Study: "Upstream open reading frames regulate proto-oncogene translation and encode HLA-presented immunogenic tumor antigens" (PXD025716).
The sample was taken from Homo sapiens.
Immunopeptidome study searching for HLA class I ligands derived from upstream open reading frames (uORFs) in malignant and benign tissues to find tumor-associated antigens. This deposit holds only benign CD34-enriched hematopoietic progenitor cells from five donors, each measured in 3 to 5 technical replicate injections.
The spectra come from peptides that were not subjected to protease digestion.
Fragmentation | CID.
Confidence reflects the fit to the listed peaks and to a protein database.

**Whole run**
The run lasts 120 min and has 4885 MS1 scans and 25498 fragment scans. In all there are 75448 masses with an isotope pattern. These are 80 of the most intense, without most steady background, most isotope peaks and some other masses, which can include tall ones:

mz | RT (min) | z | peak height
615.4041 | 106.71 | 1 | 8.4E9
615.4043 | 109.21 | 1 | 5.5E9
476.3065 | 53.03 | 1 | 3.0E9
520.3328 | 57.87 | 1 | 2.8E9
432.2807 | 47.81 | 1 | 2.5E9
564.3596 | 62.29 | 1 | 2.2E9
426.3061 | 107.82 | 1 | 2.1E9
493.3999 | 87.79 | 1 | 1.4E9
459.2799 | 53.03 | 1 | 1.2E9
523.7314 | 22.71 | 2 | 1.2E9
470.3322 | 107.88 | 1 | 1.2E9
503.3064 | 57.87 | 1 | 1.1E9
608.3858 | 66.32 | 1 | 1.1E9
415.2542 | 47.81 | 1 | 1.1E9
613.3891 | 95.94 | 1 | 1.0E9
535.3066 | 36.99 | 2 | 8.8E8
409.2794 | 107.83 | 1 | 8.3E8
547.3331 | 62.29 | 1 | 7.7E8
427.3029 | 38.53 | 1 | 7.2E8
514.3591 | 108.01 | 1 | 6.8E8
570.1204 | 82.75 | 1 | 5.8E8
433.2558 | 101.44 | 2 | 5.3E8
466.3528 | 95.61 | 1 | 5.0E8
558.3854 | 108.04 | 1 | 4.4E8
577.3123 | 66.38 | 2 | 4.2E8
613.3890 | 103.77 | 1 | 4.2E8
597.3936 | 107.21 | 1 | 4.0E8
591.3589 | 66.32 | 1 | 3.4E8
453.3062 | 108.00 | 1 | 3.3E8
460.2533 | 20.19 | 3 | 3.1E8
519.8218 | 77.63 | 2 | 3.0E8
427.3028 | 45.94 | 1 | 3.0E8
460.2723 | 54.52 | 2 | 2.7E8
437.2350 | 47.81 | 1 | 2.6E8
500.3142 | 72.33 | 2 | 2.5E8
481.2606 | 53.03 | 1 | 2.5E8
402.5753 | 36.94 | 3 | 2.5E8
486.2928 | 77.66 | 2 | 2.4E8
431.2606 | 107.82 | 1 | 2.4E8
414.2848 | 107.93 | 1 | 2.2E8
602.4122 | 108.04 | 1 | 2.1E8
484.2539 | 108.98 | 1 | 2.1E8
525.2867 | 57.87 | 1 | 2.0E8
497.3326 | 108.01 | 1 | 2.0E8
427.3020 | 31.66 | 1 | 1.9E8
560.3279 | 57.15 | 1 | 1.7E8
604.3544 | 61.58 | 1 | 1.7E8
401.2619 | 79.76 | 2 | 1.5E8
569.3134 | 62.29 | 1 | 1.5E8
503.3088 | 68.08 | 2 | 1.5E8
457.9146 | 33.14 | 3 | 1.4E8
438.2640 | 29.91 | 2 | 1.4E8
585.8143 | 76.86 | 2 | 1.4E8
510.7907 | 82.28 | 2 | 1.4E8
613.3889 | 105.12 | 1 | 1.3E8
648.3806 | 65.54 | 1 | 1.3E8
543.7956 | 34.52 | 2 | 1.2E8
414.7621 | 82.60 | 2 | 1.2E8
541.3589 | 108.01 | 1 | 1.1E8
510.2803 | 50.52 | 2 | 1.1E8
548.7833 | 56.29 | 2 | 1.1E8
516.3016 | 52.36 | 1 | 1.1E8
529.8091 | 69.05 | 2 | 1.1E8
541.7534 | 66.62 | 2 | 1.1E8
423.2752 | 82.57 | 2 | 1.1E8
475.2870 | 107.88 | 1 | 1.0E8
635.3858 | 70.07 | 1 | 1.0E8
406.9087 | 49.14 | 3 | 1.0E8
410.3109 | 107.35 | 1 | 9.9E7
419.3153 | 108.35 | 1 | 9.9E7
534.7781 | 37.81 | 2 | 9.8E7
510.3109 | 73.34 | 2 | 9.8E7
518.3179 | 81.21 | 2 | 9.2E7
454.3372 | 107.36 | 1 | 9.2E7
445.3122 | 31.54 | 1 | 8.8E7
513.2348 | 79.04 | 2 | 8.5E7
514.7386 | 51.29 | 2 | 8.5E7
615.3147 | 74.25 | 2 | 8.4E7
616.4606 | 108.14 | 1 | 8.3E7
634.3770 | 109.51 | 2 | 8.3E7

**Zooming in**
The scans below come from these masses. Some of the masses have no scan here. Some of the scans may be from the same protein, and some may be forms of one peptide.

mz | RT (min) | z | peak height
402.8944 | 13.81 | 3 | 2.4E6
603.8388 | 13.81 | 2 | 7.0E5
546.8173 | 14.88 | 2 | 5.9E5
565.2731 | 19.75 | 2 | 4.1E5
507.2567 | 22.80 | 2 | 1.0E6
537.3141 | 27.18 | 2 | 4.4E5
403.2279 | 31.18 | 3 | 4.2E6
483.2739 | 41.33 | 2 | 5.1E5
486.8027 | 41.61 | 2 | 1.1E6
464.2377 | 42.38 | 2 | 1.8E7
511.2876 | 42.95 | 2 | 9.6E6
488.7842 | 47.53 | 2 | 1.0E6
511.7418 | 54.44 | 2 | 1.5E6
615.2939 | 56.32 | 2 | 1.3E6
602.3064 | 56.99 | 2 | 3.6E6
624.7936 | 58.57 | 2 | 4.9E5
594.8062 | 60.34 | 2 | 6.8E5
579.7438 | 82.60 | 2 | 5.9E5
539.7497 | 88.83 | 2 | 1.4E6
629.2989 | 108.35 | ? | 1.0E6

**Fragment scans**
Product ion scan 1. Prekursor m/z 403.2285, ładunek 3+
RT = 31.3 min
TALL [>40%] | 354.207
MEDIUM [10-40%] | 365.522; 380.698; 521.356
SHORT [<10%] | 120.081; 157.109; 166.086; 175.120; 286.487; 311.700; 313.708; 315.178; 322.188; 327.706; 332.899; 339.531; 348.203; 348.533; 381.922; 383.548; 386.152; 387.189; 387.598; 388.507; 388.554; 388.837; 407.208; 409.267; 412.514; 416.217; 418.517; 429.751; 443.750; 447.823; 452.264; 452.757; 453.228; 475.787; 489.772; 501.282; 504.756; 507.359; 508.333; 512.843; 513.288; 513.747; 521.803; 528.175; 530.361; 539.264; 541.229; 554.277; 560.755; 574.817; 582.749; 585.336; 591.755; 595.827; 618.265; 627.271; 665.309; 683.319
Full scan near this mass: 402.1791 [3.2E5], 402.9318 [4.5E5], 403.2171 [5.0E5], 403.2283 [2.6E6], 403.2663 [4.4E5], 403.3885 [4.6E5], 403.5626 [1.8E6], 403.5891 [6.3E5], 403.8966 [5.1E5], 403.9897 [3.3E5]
Fragment assignments: 166.086 (y1), 322.188 (y2), 453.228 (y3), 554.277 (y4), 683.319 (y5), 157.109 (b2²⁺), 327.706 (b5²⁺), 443.750 (b7²⁺), 521.803 (b8²⁺), 665.309 (y5-H2O), 409.267 (b3-NH3), 508.333 (b4-NH3), 513.288 (b8-NH3²⁺), 120.081 (F immonium)
Likeliest peptide: RRLVETMRF
Estimated probability: 90%

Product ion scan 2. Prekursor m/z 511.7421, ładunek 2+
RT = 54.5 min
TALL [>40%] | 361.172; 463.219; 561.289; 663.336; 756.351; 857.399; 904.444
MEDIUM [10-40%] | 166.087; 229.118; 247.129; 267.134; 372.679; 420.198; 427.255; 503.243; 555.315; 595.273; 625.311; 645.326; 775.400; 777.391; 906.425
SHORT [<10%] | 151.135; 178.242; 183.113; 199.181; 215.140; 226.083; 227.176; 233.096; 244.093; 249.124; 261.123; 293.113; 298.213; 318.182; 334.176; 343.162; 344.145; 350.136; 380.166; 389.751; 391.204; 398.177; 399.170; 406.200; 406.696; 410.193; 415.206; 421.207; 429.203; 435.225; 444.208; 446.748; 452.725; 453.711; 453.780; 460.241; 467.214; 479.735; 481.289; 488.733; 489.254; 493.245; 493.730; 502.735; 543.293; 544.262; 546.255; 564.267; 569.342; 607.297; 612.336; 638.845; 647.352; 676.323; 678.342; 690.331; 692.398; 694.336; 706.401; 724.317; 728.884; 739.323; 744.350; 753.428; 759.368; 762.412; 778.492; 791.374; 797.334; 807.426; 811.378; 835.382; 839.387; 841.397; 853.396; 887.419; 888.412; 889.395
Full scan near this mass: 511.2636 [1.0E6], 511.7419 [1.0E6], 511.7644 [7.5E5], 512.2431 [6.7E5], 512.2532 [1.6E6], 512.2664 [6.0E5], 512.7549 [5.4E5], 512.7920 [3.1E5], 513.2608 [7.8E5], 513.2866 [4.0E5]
Fragment assignments: 166.087 (y1), 267.134 (y2), 261.123 (b2), 625.311 (b5), 756.351 (b6), 857.399 (b7), 429.203 (b7²⁺), 249.124 (y2-H2O), 380.166 (y3-H2O), 493.245 (y4-H2O), 744.350 (y6-H2O), 372.679 (y6-H2O²⁺), 841.397 (y7-H2O), 421.207 (y7-H2O²⁺), 607.297 (b5-H2O), 739.323 (b6-NH3), 839.387 (b7-H2O), 420.198 (b7-H2O²⁺), 502.735 (precursor-H2O²⁺), 694.336 (PHNLMT internal)
Likeliest peptide: YPHNLMTF
Estimated probability: 98%
Apparently also in the isolation window: LLAEQGYEV [z=2] - 227.176 (b2), 247.129 (y2), 298.213 (b3), 410.193 (y3), 427.255 (b4), 467.214 (y4), 555.315 (b5), 595.273 (y5), 612.336 (b6), 724.317 (y6), 775.400 (b7), 904.444 (b8)

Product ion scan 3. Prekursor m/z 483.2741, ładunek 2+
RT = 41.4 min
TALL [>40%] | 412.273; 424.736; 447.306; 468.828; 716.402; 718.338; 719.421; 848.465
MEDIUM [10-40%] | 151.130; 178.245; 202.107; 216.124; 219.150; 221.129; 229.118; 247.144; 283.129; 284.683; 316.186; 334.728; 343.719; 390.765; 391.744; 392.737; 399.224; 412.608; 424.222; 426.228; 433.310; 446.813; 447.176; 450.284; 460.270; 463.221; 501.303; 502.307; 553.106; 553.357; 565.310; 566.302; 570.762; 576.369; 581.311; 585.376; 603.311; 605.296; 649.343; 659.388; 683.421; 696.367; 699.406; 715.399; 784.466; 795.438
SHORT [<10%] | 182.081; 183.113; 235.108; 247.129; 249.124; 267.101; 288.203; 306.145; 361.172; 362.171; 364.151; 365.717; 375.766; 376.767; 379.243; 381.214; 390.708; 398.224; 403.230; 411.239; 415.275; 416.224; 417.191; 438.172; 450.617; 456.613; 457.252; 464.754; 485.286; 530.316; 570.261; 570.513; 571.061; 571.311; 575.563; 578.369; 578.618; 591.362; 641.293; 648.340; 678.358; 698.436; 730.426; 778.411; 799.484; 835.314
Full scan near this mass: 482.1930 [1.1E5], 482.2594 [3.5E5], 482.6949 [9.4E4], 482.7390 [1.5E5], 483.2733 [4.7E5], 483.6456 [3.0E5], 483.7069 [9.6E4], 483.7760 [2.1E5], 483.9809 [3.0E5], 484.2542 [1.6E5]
Fragment assignments: 247.129 (y2), 696.367 (y6), 795.438 (y7), 398.224 (y7²⁺), 591.362 (b6), 719.421 (b7), 848.465 (b8), 424.736 (b8²⁺), 229.118 (y2-H2O), 678.358 (y6-H2O), 778.411 (y7-NH3), 460.270 (b5-H2O), 416.224 (b8-NH3²⁺)
Likeliest peptide: GIVAHIQEV
Estimated probability: 90%
Apparently also in the isolation window: TFDVSPKAV [z=2] - 249.124 (b2), 364.151 (b3), 463.221 (b4), 501.303 (y5), 715.399 (y7)

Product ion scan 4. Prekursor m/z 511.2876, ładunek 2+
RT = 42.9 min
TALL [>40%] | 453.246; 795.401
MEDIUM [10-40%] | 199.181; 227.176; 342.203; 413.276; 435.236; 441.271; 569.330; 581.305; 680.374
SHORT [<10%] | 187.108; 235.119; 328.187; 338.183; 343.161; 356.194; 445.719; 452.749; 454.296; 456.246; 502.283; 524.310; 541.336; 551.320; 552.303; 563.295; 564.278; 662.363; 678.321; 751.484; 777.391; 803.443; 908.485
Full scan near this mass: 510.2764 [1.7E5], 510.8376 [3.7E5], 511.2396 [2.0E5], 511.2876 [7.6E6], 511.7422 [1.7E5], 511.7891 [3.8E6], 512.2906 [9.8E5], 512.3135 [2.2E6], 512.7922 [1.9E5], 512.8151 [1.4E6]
Fragment assignments: 356.194 (y3), 453.246 (y4), 581.305 (y5), 680.374 (y6), 795.401 (y7), 908.485 (y8), 227.176 (b2), 342.203 (b3), 441.271 (b4), 569.330 (b5), 803.443 (b7), 452.749 (b8²⁺), 338.183 (y3-H2O), 435.236 (y4-H2O), 563.295 (y5-H2O), 564.278 (y5-NH3), 662.363 (y6-H2O), 777.391 (y7-H2O), 551.320 (b5-H2O), 552.303 (b5-NH3), 199.181 (a2), 413.276 (a4), 541.336 (a5), 502.283 (precursor-H2O²⁺), 235.119 (PH internal), 328.187 (LDV internal), 343.161 (DVQ internal), 456.246 (LDVQ internal)
Likeliest peptide: LLDVQPHTV
Estimated probability: 99%

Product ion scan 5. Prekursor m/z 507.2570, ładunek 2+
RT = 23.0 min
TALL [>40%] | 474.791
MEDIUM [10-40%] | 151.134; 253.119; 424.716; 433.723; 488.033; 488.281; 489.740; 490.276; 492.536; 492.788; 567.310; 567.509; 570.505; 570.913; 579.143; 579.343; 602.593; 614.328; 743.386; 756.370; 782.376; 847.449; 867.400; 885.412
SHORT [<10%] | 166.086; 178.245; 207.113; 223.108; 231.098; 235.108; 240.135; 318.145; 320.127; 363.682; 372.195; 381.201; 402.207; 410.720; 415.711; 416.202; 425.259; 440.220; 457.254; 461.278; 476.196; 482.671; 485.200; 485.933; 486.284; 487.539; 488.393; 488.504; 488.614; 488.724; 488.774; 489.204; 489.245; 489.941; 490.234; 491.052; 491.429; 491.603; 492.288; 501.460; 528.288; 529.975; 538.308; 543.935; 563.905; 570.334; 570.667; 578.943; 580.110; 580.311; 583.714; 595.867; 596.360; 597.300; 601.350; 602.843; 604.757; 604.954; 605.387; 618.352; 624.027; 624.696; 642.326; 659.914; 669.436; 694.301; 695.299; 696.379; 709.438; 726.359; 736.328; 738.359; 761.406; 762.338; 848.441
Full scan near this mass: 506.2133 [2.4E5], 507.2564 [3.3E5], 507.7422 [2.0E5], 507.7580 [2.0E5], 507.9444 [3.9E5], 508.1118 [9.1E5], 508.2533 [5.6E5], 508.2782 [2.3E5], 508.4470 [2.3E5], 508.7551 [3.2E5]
Fragment assignments: 166.086 (y1), 253.119 (y2), 528.288 (y4), 642.326 (y6), 756.370 (y7), 885.412 (y8), 372.195 (b3), 614.328 (b6), 761.406 (b7), 381.201 (b7²⁺), 848.441 (b8), 424.716 (b8²⁺), 235.108 (y2-H2O), 738.359 (y7-H2O), 867.400 (y8-H2O), 240.135 (b2-H2O), 597.300 (b6-NH3), 743.386 (b7-H2O), 415.711 (b8-H2O²⁺), 416.202 (b8-NH3²⁺)
Likeliest peptide: KENGGKFSF
Estimated probability: 99%

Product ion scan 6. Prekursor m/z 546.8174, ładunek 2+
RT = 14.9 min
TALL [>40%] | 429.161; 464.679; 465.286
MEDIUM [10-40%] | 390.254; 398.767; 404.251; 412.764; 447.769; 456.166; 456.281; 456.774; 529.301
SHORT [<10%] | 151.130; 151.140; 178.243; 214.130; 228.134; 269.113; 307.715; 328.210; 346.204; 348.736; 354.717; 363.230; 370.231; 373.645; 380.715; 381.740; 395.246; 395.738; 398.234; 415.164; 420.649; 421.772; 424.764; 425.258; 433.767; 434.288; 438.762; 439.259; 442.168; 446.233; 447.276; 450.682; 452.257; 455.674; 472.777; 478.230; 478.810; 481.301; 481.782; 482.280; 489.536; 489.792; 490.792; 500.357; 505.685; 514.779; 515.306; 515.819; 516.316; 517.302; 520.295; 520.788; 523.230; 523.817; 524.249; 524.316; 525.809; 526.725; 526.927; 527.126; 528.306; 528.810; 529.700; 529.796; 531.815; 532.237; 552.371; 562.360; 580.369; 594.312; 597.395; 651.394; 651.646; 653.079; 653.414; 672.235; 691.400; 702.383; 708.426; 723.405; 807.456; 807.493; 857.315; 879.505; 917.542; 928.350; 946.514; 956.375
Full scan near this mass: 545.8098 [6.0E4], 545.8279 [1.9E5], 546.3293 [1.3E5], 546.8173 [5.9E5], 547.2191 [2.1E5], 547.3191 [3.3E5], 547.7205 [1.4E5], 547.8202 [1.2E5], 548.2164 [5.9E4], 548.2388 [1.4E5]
Fragment assignments: 269.113 (y2), 723.405 (y6), 879.505 (y7), 214.130 (b2), 370.231 (b3), 597.395 (b5), 363.230 (b6²⁺), 412.764 (b7²⁺), 456.281 (b8²⁺), 478.230 (y4-H2O), 481.301 (b4-NH3), 580.369 (b5-NH3), 708.426 (b6-NH3), 354.717 (b6-NH3²⁺), 807.493 (b7-NH3), 404.251 (b7-NH3²⁺), 447.276 (b8-H2O²⁺), 447.769 (b8-NH3²⁺)
Likeliest peptide: GRRKVQVSY
Estimated probability: 99%

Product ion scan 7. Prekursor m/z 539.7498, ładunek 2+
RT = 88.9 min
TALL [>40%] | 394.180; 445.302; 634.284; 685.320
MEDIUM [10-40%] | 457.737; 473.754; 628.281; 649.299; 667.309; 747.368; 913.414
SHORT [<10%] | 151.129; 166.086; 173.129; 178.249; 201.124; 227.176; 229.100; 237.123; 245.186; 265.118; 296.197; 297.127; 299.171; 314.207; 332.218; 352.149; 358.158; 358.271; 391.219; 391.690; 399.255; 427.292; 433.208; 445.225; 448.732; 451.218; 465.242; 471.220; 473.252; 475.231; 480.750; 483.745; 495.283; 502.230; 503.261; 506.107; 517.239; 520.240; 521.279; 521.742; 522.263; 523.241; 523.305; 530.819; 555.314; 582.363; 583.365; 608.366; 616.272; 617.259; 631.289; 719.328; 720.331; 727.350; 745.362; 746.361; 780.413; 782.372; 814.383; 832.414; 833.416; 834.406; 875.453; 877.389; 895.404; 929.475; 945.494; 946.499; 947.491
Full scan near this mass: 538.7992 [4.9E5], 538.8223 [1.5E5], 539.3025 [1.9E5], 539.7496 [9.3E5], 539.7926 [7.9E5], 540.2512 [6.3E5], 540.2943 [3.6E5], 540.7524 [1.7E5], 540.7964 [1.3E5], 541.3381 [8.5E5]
Fragment assignments: 166.086 (y1), 297.127 (y2), 394.180 (y3), 628.281 (y5), 727.350 (y6), 814.383 (y7), 265.118 (b2), 352.149 (b3), 451.218 (b4), 685.320 (b6), 782.372 (b7), 913.414 (b8), 523.241 (y4-H2O), 433.208 (b4-H2O), 520.240 (b5-H2O), 667.309 (b6-H2O), 895.404 (b8-H2O), 237.123 (a2)
Likeliest peptide: TYSVSFPMF
Estimated probability: 99%
Apparently also in the isolation window: GIQDGYLSLL [z=2] - 245.186 (y2), 299.171 (b3), 332.218 (y3), 445.302 (y4), 471.220 (b5), 608.366 (y5), 634.284 (b6), 747.368 (b7), 780.413 (y7)

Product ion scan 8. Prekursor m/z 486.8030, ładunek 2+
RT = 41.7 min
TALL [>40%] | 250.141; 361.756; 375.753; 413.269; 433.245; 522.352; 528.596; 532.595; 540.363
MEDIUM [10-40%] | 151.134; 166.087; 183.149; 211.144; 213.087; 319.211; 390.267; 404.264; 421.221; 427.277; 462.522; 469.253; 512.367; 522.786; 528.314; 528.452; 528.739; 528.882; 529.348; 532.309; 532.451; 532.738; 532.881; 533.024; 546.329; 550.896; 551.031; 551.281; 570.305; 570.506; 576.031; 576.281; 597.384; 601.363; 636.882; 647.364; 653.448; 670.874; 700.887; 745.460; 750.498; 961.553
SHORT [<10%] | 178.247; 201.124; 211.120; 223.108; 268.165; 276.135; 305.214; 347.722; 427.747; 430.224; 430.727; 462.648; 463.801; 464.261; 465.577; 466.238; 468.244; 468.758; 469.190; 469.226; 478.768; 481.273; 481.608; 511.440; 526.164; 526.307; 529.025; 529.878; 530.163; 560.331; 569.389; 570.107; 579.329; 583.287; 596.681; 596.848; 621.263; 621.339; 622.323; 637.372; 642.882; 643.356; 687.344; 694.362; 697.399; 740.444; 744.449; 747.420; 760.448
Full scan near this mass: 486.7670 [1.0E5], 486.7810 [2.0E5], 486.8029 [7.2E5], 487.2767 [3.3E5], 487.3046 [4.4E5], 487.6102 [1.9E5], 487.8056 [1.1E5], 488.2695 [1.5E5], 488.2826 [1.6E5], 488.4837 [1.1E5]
Fragment assignments: 166.087 (y1), 223.108 (y2), 433.245 (y4), 546.329 (y5), 745.460 (y7), 427.277 (b4), 540.363 (b5), 319.211 (b6²⁺), 750.498 (b7), 375.753 (b7²⁺), 404.264 (b8²⁺), 211.120 (b2-NH3), 522.352 (b5-H2O), 512.367 (a5), 268.165 (PLG internal)
Likeliest peptide: ARAKIPLGF
Estimated probability: 99%

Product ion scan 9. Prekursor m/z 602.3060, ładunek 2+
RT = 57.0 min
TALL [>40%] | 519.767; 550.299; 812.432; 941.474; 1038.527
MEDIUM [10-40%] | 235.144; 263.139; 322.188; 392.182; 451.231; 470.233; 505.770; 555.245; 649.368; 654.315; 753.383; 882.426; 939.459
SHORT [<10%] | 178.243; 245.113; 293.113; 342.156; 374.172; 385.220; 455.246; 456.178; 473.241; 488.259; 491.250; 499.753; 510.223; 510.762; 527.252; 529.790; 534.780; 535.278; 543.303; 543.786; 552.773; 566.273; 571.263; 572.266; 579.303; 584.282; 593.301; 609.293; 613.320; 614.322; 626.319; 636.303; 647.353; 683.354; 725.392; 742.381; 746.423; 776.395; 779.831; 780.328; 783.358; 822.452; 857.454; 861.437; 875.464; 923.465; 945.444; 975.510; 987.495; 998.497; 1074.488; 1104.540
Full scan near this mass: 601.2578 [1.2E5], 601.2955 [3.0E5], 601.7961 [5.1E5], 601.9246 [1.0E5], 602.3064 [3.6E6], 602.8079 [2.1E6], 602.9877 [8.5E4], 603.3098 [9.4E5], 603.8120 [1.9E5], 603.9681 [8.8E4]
Fragment assignments: 322.188 (y2), 451.231 (y3), 550.299 (y4), 649.368 (y5), 812.432 (y6), 941.474 (y7), 1104.540 (y8), 552.773 (y8²⁺), 263.139 (b2), 392.182 (b3), 555.245 (b4), 654.315 (b5), 753.383 (b6), 882.426 (b7), 1038.527 (b8), 519.767 (b8²⁺), 923.465 (y7-H2O), 374.172 (b3-H2O), 636.303 (b5-H2O), 510.762 (b8-H2O²⁺), 235.144 (a2), 527.252 (a4), 626.319 (a5), 725.392 (a6), 593.301 (precursor-H2O²⁺), 293.113 (YE internal), 385.220 (VER internal), 456.178 (YEY internal), 491.250 (EYVV internal)
Likeliest peptide: VYEYVVERF
Estimated probability: 99%

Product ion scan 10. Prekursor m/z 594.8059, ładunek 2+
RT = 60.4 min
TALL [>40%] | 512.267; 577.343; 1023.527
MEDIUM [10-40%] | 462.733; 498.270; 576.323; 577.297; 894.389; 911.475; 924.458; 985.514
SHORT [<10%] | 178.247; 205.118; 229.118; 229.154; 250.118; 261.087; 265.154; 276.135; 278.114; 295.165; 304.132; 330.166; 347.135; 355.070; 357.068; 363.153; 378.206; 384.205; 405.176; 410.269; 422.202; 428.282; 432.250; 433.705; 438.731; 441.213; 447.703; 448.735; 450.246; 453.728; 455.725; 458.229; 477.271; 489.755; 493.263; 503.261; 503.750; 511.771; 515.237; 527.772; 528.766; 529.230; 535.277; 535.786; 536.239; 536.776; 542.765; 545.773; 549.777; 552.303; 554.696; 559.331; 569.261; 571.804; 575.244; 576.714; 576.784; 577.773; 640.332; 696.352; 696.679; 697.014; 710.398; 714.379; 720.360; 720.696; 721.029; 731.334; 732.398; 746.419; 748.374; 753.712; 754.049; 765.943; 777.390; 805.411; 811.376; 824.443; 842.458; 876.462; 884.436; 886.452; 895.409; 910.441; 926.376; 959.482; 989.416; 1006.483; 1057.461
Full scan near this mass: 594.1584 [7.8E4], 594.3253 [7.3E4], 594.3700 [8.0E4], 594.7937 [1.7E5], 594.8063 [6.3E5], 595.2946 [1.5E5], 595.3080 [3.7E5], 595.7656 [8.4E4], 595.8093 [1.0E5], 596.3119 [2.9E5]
Fragment assignments: 265.154 (y2), 493.263 (y4), 805.411 (y7), 384.205 (b3), 696.352 (b6), 811.376 (b7), 924.458 (b8), 462.733 (b8²⁺), 1023.527 (b9), 512.267 (b9²⁺), 453.728 (b8-H2O²⁺), 503.261 (b9-H2O²⁺), 503.750 (b9-NH3²⁺), 640.332 (PSQDLV internal)
Likeliest peptide: VFHPSQDLVF
Estimated probability: 98%
Apparently also in the isolation window: NYSNIRFQF [z=2] - 278.114 (b2), 441.213 (y3), 710.398 (y5), 748.374 (b6), 824.443 (y6), 911.475 (y7)

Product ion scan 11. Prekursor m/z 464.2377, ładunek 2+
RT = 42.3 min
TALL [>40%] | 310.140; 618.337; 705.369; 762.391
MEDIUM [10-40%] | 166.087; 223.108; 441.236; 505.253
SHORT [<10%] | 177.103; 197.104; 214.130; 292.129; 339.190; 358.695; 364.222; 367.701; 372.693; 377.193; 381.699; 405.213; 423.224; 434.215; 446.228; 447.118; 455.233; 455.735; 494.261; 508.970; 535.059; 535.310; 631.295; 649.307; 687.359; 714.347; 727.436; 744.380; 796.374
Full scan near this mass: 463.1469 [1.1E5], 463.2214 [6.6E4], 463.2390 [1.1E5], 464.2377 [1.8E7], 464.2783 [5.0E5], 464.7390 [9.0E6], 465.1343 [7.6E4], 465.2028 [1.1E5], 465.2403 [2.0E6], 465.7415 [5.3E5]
Fragment assignments: 166.087 (y1), 223.108 (y2), 310.140 (y3), 423.224 (y4), 494.261 (y5), 714.347 (y7), 214.130 (b2), 377.193 (b3), 434.215 (b4), 505.253 (b5), 618.337 (b6), 705.369 (b7), 762.391 (b8), 381.699 (b8²⁺), 292.129 (y3-H2O), 405.213 (y4-H2O), 197.104 (b2-NH3), 687.359 (b7-H2O), 744.380 (b8-H2O), 372.693 (b8-H2O²⁺), 455.233 (precursor-H2O²⁺), 455.735 (precursor-H2O²⁺ iso1)
Likeliest peptide: GRYGAISGF
Estimated probability: 99%

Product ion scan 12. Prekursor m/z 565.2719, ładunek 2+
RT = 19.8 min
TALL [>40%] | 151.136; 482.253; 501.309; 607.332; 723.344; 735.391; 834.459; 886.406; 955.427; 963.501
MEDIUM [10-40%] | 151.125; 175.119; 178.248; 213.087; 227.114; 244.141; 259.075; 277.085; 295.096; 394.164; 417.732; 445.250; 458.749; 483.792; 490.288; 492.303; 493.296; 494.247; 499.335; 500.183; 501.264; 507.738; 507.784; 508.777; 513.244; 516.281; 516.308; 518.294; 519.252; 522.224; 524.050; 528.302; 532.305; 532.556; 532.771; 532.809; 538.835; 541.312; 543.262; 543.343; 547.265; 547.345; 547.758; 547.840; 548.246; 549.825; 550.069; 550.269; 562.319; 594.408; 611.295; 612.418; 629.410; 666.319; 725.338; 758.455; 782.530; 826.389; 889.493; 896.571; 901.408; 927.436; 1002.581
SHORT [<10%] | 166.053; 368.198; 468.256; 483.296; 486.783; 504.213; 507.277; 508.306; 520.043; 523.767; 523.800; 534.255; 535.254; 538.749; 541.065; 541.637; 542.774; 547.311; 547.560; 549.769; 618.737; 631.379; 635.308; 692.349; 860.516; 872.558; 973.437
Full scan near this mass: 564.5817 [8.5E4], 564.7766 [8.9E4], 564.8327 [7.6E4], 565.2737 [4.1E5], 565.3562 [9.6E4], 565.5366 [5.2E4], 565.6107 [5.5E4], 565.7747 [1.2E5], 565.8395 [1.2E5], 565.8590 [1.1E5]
Fragment assignments: 175.119 (y1), 519.252 (y4), 666.319 (y5), 723.344 (y6), 886.406 (y7), 244.141 (b2), 611.295 (b5), 725.338 (b6), 826.389 (b7), 955.427 (b8), 513.244 (y8-NH3²⁺), 227.114 (b2-NH3), 927.436 (a8)
Likeliest peptide: SRYGFNTER
Estimated probability: 99%
Apparently also in the isolation window: ARHELQVEM[Oxidation] [z=2] - 166.053 (y1), 295.096 (y2), 394.164 (y3), 494.247 (b4), 522.224 (y4), 607.332 (b5), 635.308 (y5), 735.391 (b6), 834.459 (b7), 901.408 (y7), 963.501 (b8)

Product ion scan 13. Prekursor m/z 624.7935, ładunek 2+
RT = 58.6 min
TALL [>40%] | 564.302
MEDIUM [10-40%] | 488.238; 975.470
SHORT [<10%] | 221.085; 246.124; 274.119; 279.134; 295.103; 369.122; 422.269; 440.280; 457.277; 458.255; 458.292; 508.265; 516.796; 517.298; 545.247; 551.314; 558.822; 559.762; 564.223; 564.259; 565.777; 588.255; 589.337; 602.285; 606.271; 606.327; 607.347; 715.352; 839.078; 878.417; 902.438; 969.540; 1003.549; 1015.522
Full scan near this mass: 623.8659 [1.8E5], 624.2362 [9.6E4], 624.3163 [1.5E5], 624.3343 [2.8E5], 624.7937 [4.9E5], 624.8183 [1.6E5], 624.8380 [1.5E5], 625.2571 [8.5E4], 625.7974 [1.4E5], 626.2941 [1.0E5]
Fragment assignments: 545.247 (y4), 715.352 (y6), 878.417 (y7), 975.470 (y8), 488.238 (y8²⁺), 274.119 (b2), 246.124 (a2)
Likeliest peptide: SWPYGLHQNF
Estimated probability: 90%

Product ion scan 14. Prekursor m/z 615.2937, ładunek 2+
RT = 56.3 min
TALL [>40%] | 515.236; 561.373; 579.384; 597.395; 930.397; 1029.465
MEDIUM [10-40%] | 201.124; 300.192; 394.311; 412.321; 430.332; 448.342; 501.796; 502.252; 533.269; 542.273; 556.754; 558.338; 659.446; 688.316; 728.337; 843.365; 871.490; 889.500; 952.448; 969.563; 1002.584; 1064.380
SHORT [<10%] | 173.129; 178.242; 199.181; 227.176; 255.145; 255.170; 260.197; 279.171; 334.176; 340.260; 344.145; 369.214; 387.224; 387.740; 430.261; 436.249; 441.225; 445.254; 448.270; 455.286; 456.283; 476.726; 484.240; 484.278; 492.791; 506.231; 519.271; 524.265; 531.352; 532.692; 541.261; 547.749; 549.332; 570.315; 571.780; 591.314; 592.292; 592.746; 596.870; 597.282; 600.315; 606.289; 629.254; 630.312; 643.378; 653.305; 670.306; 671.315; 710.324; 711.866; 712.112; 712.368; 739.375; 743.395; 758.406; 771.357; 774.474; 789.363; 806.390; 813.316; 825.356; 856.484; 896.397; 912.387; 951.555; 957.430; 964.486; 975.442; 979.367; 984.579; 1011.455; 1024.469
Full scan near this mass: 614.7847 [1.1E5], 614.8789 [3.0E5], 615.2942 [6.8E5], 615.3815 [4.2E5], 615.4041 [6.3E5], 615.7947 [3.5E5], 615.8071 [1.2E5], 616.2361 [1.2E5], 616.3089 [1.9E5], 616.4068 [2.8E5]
Fragment assignments: 255.145 (y2), 441.225 (y3), 542.273 (y4), 671.315 (y5), 728.337 (y6), 843.365 (y7), 930.397 (y8), 1029.465 (y9), 515.236 (y9²⁺), 571.780 (y10²⁺), 201.124 (b2), 300.192 (b3), 387.224 (b4), 502.252 (b5), 688.316 (b7), 789.363 (b8), 975.442 (b9), 556.754 (b10²⁺), 524.265 (y4-H2O), 653.305 (y5-H2O), 710.324 (y6-H2O), 825.356 (y7-H2O), 912.387 (y8-H2O), 1011.455 (y9-H2O), 506.231 (y9-H2O²⁺), 369.214 (b4-H2O), 484.240 (b5-H2O), 541.261 (b6-H2O), 670.306 (b7-H2O), 771.357 (b8-H2O), 957.430 (b9-H2O), 547.749 (b10-H2O²⁺), 173.129 (a2), 606.289 (precursor-H2O²⁺)
Likeliest peptide: SLVSDGETWHV
Estimated probability: 99%
Apparently also in the isolation window: LLIDDKGTIKL [z=2] - 227.176 (b2), 260.197 (y2), 340.260 (b3), 455.286 (b4), 531.352 (y5), 570.315 (b5), 659.446 (y6), 774.474 (y7), 856.484 (b8), 889.500 (y8), 969.563 (b9), 1002.584 (y9)

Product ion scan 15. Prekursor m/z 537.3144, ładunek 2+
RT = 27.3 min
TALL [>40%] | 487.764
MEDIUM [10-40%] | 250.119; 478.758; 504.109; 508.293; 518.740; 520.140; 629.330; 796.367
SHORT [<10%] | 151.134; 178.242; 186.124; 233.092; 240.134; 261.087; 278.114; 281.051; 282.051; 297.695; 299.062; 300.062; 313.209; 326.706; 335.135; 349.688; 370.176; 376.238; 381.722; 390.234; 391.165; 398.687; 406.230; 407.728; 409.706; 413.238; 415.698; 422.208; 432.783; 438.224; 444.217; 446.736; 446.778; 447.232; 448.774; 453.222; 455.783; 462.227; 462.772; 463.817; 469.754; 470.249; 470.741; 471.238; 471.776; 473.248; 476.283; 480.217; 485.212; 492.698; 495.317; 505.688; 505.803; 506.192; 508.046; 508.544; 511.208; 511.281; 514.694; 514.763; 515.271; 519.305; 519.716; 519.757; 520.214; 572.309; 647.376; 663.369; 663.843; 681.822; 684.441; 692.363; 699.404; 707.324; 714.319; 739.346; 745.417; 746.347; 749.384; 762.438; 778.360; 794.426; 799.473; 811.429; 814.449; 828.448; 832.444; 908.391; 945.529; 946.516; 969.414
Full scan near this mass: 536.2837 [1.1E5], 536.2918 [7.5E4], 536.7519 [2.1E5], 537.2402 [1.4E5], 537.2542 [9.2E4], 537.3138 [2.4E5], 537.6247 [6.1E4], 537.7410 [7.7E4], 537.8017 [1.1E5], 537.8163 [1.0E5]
Fragment assignments: 745.417 (y6), 832.444 (y7), 945.529 (y8), 699.404 (b6), 828.448 (b7), 811.429 (b7-NH3)
Likeliest peptide: KLSQELEKV
Estimated probability: 75%
Other contenders: anything else (prob. 25%)

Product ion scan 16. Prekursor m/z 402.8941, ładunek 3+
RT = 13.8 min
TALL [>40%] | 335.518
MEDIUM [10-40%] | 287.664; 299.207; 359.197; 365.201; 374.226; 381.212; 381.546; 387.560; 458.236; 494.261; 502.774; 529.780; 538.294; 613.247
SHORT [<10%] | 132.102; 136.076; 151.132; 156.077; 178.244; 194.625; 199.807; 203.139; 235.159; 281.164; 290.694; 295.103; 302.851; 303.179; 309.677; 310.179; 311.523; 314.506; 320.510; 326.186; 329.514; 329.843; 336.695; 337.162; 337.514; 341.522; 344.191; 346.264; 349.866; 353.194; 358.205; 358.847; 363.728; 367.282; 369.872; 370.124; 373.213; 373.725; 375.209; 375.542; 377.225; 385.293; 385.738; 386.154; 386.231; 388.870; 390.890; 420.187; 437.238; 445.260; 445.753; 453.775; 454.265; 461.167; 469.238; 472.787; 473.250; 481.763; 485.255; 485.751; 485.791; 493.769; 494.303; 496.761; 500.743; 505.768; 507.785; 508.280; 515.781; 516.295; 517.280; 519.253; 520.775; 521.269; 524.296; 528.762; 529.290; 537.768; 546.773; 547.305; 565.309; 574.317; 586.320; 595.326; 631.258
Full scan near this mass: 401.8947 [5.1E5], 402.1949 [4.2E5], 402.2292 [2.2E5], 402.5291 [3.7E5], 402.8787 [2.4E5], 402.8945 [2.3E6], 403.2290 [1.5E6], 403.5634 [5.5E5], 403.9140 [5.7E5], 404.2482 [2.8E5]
Fragment assignments: 132.102 (y1), 203.139 (y2), 235.159 (b3²⁺), 299.207 (b4²⁺), 363.728 (b5²⁺), 445.260 (b6²⁺), 502.774 (b7²⁺), 538.294 (b8²⁺), 517.280 (y8-NH3²⁺), 290.694 (b4-NH3²⁺), 493.769 (b7-H2O²⁺), 494.261 (b7-NH3²⁺), 529.290 (b8-H2O²⁺), 529.780 (b8-NH3²⁺), 136.076 (Y immonium)
Likeliest peptide: RRRKEYDAL
Estimated probability: 99%

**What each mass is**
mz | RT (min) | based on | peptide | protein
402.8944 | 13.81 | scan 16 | RRRKEYDAL | LRRC59
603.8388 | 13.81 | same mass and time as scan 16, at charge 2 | RRRKEYDAL | LRRC59
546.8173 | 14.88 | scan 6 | GRRKVQVSY | WDR48
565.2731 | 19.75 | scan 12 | SRYGFNTER | DHX57
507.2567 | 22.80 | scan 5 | KENGGKFSF | PARP4
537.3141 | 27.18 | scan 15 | KLSQELEKV (uncertain) | CCDC88C, if the peptide is right
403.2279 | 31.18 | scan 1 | RRLVETMRF | CCDC88C
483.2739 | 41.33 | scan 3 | GIVAHIQEV | CCDC88C
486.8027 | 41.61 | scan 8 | ARAKIPLGF | BIRC6
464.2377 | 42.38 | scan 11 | GRYGAISGF | NDFIP1
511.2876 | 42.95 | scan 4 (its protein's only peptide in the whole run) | LLDVQPHTV | MPP7 (rests on one peptide)
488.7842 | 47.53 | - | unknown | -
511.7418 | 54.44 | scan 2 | YPHNLMTF | TRAM1
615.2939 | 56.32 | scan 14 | SLVSDGETWHV | PHGDH
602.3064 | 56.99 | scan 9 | VYEYVVERF | TUT4
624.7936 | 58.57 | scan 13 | SWPYGLHQNF | TUT4
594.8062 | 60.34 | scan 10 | VFHPSQDLVF | PRPF19
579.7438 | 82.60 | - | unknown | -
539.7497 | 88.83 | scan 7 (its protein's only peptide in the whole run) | TYSVSFPMF | GPX7 (rests on one peptide)
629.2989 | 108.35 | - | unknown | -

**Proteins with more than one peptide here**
- Scans 1 and 3: 2 peptides of Protein Daple (CCDC88C, Q9P219). These scans cover residues 154-162 and 710-718 of its 2028 residues. Scan 15 may belong here too.
- Scans 9 and 13: 2 peptides of Terminal uridylyltransferase 4 (TUT4, Q5TAX3). These scans cover residues 692-700 and 1596-1605 of its 1644 residues.